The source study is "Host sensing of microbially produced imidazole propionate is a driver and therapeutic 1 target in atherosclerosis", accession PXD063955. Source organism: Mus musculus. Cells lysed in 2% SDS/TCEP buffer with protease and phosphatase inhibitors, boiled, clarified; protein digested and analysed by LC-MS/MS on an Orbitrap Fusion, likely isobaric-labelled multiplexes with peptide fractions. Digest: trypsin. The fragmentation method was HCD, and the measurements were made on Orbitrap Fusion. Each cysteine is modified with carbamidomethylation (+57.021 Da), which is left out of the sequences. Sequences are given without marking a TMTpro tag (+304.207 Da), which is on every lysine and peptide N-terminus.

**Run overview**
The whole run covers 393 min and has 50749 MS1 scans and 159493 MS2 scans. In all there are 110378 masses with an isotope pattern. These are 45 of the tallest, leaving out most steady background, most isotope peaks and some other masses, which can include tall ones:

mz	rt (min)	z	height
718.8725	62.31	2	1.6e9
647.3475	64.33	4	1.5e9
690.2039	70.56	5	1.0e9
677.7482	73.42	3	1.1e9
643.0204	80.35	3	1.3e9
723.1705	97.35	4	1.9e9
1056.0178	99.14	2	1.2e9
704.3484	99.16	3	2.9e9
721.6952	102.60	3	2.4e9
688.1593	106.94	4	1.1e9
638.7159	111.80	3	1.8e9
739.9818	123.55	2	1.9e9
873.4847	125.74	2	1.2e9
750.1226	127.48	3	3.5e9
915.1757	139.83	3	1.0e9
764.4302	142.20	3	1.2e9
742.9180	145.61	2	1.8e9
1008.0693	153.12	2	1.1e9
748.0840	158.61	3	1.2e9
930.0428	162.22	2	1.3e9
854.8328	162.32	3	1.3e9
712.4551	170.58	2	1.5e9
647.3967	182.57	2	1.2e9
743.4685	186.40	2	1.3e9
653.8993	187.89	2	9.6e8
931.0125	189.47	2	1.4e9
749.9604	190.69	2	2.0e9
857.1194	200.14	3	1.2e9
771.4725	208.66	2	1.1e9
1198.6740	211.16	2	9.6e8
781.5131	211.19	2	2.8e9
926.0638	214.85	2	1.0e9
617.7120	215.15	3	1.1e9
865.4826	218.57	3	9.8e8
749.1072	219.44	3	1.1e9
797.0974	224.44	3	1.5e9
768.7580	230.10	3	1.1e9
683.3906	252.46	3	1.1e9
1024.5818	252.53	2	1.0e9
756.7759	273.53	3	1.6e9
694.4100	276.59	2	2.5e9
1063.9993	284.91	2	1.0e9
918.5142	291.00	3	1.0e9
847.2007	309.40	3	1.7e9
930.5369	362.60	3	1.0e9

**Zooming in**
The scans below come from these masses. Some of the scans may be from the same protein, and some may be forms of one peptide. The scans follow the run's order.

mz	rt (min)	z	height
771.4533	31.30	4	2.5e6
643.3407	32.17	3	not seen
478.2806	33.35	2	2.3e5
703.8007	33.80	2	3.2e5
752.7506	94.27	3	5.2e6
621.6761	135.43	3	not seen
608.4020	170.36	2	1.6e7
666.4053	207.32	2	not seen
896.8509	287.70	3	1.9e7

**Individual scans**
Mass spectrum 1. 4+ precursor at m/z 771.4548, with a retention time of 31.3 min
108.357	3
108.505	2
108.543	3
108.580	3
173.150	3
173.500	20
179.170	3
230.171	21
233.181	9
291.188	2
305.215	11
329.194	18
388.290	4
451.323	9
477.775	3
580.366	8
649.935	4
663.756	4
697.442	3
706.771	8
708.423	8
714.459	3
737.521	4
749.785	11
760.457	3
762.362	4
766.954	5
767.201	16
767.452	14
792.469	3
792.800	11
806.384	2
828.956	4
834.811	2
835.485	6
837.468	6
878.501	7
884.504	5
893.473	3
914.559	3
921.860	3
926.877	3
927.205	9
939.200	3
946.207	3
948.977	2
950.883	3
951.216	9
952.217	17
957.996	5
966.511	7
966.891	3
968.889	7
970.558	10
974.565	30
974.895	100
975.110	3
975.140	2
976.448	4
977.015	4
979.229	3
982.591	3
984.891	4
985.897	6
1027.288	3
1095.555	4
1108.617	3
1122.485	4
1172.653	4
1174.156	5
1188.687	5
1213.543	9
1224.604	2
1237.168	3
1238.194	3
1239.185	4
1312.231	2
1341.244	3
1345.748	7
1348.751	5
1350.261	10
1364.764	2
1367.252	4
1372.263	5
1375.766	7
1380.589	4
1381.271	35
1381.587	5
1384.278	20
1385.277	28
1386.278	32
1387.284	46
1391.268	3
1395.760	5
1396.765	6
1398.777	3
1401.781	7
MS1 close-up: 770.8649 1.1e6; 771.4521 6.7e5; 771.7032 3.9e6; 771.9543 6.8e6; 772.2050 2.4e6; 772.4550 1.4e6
Putative peptide: unassigned

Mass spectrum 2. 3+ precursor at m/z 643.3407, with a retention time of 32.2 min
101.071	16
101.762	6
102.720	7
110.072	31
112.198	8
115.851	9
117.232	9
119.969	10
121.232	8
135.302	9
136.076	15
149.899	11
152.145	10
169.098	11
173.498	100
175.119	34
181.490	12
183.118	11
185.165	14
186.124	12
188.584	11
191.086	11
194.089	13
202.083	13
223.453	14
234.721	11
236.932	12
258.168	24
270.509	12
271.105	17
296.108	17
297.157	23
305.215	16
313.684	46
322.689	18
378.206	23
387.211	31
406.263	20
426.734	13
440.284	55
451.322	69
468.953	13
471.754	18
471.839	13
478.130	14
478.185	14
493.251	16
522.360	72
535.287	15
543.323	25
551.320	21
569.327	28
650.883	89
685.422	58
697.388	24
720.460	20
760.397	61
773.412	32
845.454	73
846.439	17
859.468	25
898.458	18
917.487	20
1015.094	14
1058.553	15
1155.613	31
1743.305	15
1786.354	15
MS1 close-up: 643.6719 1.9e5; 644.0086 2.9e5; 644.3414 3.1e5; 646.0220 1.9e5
Putative peptide: THTEPAQVNASLAER
P(correct): 99%
Protein: Synaptojanin-2 (Synj2, Q9D2G5)
Peak identities:
* 101.071 = imm. Q
* 110.072 = imm. H
* 175.119 = y(1)
* 297.157 = internal-PAQ
* 305.215 = cleaved tag
* 313.684 = b(3)-H2O++
* 322.689 = b(3)++
* 378.206 = b(4)-H2O++
* 387.211 = b(4)++
* 406.263 = b(1)
* 426.734 = b(5)-H2O++
* 535.287 = b(7)++
* 543.323 = b(2)
* 760.397 = y(7)
* 773.412 = b(4)
* 859.468 = y(8)
* 1058.553 = y(10)
* 1155.613 = y(11)

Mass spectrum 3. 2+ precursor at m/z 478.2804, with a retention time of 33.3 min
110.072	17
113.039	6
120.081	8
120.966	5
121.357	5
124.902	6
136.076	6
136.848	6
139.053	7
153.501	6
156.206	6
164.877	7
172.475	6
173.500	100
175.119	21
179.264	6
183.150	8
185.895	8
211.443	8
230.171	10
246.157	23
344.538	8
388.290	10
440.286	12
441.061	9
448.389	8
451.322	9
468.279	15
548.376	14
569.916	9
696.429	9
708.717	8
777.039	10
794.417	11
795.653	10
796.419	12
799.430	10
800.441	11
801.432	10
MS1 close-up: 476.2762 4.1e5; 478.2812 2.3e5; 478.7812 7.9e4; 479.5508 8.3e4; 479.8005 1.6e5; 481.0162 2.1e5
Putative peptide: unidentified

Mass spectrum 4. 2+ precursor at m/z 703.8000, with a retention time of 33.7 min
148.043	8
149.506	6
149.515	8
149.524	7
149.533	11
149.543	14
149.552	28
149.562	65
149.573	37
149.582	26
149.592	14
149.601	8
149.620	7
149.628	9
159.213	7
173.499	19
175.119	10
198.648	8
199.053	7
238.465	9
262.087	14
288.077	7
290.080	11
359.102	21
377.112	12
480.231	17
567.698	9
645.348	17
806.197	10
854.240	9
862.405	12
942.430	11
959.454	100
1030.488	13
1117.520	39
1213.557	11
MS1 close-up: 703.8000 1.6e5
Putative peptide: not identified

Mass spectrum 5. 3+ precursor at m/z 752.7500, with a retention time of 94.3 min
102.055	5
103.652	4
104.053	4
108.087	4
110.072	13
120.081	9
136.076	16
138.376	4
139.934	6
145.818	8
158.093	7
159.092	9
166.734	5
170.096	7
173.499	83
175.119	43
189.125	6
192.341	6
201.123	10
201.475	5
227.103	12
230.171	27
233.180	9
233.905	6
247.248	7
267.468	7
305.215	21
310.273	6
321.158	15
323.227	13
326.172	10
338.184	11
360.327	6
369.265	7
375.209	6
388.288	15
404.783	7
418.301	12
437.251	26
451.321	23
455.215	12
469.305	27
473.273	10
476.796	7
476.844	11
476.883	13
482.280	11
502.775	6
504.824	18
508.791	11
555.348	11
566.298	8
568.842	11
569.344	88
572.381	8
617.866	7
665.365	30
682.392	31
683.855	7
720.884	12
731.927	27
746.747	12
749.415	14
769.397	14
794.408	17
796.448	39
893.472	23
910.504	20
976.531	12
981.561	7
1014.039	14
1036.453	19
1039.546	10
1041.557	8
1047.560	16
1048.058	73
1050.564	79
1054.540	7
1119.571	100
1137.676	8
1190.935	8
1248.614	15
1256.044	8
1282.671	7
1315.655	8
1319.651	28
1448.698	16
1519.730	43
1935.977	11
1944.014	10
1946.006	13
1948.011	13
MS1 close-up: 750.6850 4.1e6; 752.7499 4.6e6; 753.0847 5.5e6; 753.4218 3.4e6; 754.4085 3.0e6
Putative peptide: KAEAEPEVEVEVYR
P(correct): 99%
Protein: Uncharacterized protein KIAA0930 homolog (Q3UE31)
Peak identities:
* 102.055 = imm. E
* 136.076 = imm. Y
* 158.093 = y(1)-NH3
* 175.119 = y(1)
* 227.103 = internal-EP
* 305.215 = cleaved tag
* 321.158 = y(2)-NH3
* 326.172 = internal-PEV
* 338.184 = y(2)
* 369.265 = b(1)++
* 404.783 = b(2)++
* 437.251 = y(3)
* 455.215 = internal-EPEV
* 469.305 = b(3)++
* 504.824 = b(4)++
* 566.298 = y(4)
* 569.344 = b(5)++
* 617.866 = b(6)++
* 665.365 = y(5)
* 682.392 = b(7)++
* 731.927 = b(8)++
* 746.747 = parent-H2O+++
* 794.408 = y(6)
* 796.448 = b(9)++
* 893.472 = y(7)
* 910.504 = b(11)++
* 1119.571 = y(9)
* 1137.676 = b(5)
* 1248.614 = y(10)
* 1319.651 = y(11)
* 1448.698 = y(12)
* 1519.730 = y(13)

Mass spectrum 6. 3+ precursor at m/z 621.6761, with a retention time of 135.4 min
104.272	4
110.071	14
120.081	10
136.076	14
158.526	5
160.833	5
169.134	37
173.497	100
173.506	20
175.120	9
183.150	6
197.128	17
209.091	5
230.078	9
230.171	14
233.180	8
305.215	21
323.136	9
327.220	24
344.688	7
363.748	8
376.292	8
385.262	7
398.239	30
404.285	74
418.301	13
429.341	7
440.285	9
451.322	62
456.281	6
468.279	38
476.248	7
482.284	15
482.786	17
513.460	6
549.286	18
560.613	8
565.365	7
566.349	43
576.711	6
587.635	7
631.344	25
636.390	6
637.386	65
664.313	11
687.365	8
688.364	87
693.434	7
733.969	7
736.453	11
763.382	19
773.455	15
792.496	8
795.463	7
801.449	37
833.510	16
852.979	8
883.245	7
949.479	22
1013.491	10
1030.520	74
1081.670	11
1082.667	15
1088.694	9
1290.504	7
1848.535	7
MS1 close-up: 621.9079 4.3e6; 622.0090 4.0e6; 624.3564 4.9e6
Putative peptide: YYGINDPVADK
P(correct): 99%
Protein: Pre-mRNA-splicing factor RBM22 (Rbm22, Q8BHS3)
Peak identities:
* 136.076 = imm. Y
* 305.215 = cleaved tag
* 440.285 = a(1)
* 451.322 = y(1)
* 468.279 = b(1)
* 566.349 = y(2)
* 631.344 = b(2)
* 637.386 = y(3)
* 688.364 = b(3)
* 736.453 = y(4)
* 773.455 = a(4)
* 801.449 = b(4)
* 833.510 = y(5)
* 1013.491 = b(6)-NH3
* 1030.520 = b(6)
Likely also present: VPTPNVSVVDLTCR/3 at m/z 621.01, with y(1) 175.120, y(4) 549.286, y(5) 664.313, y(6) 763.382, y(8) 949.479

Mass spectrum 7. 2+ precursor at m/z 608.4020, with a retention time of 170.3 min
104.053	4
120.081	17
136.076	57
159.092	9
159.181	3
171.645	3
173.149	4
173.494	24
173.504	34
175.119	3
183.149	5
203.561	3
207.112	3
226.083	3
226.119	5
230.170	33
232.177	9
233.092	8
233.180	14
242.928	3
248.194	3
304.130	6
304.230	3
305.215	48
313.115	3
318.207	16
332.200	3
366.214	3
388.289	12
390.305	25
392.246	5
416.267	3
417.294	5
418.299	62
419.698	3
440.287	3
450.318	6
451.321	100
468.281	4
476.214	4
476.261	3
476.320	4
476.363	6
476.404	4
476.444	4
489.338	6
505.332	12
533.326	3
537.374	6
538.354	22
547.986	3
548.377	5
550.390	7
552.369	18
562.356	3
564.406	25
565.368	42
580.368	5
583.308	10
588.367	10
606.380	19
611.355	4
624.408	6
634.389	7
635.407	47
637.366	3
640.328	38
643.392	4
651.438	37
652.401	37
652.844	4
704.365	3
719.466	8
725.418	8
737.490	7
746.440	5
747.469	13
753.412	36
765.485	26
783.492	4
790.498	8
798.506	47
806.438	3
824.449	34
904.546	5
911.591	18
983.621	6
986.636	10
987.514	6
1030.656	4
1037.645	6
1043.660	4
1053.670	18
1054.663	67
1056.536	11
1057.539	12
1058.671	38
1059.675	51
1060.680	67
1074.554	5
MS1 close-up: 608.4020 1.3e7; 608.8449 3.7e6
Putative peptide: unknown
A peptide near this m/z would explain some peaks: SITIANQTNCPLYVTK/4 at m/z 608.59, with y(1) 451.321, b(2) 505.332, y(2) 552.369, b(3) 606.380, y(3) 651.438, b(4) 719.466, b(5) 790.498, b(6) 904.546

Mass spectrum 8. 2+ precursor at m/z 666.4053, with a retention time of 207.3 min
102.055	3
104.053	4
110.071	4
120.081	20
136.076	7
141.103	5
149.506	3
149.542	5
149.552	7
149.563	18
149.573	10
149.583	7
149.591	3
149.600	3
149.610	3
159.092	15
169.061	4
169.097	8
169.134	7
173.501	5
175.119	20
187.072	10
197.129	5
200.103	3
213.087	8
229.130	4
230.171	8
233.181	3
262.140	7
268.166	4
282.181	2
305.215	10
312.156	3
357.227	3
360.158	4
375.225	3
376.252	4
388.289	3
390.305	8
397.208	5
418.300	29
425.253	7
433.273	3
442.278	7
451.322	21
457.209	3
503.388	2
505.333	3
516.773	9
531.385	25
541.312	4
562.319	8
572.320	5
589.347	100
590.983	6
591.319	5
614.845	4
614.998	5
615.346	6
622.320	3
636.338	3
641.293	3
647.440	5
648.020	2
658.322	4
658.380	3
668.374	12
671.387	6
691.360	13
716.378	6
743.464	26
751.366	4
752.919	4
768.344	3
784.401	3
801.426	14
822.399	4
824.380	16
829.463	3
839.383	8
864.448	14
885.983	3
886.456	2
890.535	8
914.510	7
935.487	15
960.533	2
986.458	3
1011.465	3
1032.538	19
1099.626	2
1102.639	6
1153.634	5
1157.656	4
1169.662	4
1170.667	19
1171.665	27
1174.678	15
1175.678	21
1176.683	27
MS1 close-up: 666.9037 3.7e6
Putative peptide: LIPDFPVAR
P(correct): 98%
Protein: ATPase WRNIP1 (Wrnip1, Q91XU0)
Peak identities:
* 120.081 = imm. F
* 175.119 = y(1)
* 229.130 = y(2)-NH3
* 268.166 = internal-PVA
* 305.215 = cleaved tag
* 360.158 = internal-PDF
* 390.305 = a(1)
* 418.300 = b(1)
* 425.253 = y(4)-NH3
* 442.278 = y(4)
* 457.209 = internal-PDFP
* 503.388 = a(2)
* 531.385 = b(2)
* 572.320 = y(5)-NH3
* 589.347 = y(5)
* 743.464 = b(4)
* 784.401 = y(7)-NH3
* 801.426 = y(7)
* 890.535 = b(5)
* 914.510 = y(8)

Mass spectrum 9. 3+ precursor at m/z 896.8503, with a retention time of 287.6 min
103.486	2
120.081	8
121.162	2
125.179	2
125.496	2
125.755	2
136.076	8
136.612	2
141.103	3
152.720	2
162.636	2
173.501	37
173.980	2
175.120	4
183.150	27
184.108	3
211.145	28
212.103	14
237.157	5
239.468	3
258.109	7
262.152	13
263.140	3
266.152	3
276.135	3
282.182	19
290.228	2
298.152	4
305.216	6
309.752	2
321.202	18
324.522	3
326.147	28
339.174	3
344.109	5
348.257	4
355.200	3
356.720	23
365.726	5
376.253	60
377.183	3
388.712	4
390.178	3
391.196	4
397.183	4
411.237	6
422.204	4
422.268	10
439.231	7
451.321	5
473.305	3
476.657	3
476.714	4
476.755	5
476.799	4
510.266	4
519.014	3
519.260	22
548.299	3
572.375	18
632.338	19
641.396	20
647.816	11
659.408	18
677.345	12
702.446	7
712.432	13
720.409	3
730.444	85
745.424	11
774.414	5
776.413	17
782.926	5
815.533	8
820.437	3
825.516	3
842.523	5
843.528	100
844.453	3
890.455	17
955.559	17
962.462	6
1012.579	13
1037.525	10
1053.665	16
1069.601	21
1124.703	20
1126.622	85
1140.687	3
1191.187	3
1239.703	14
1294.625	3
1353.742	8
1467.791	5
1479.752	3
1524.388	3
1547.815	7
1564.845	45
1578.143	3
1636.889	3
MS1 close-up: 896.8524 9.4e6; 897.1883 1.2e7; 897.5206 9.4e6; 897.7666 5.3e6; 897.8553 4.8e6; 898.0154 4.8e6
Putative peptide: APVSALPLAPNNLGGGPIILGAESR
P(correct): 99%
Protein: Syntaxin-5 (Stx5, Q8K1E0)
Peak identities:
* 175.120 = y(1)
* 183.150 = internal-LP-CO
* 184.108 = internal-PN-CO
* 211.145 = internal-LP
* 212.103 = internal-PN
* 258.109 = internal-GAE
* 262.152 = y(2)
* 282.182 = internal-ALP
* 305.216 = cleaved tag
* 326.147 = internal-PNN
* 348.257 = a(1)
* 355.200 = internal-PVSA
* 376.253 = b(1)
* 391.196 = y(3)
* 397.183 = internal-APNN
* 439.231 = internal-PNNL
* 473.305 = b(2)
* 572.375 = b(3)
* 632.338 = y(6)
* 641.396 = b(4)-H2O
* 659.408 = b(4)
* 702.446 = a(5)
* 712.432 = b(5)-H2O
* 730.444 = b(5)
* 745.424 = y(7)
* 774.414 = y(16)-NH3++
* 782.926 = y(16)++
* 815.533 = a(6)
* 825.516 = b(6)-H2O
* 843.528 = b(6)
* 955.559 = y(9)
* 1012.579 = y(10)
* 1053.665 = b(8)
* 1069.601 = y(11)
* 1124.703 = b(9)
* 1126.622 = y(12)
* 1239.703 = y(13)
* 1353.742 = y(14)
* 1467.791 = y(15)
* 1547.815 = y(16)-NH3
* 1564.845 = y(16)

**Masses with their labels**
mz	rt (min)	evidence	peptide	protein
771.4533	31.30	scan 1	unlabelled	-
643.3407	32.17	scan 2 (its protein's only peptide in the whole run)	THTEPAQVNASLAER	Synj2 (rests on one peptide)
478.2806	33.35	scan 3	unlabelled	-
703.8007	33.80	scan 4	unlabelled	-
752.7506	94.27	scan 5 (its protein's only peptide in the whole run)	KAEAEPEVEVEVYR	Uncharacterized protein KIAA0930 homolog (Q3UE31) (rests on one peptide)
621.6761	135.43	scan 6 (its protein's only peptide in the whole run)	YYGINDPVADK	Rbm22 (rests on one peptide)
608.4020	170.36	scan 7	unlabelled	-
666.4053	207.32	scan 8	LIPDFPVAR	Wrnip1
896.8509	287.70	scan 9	APVSALPLAPNNLGGGPIILGAESR	Stx5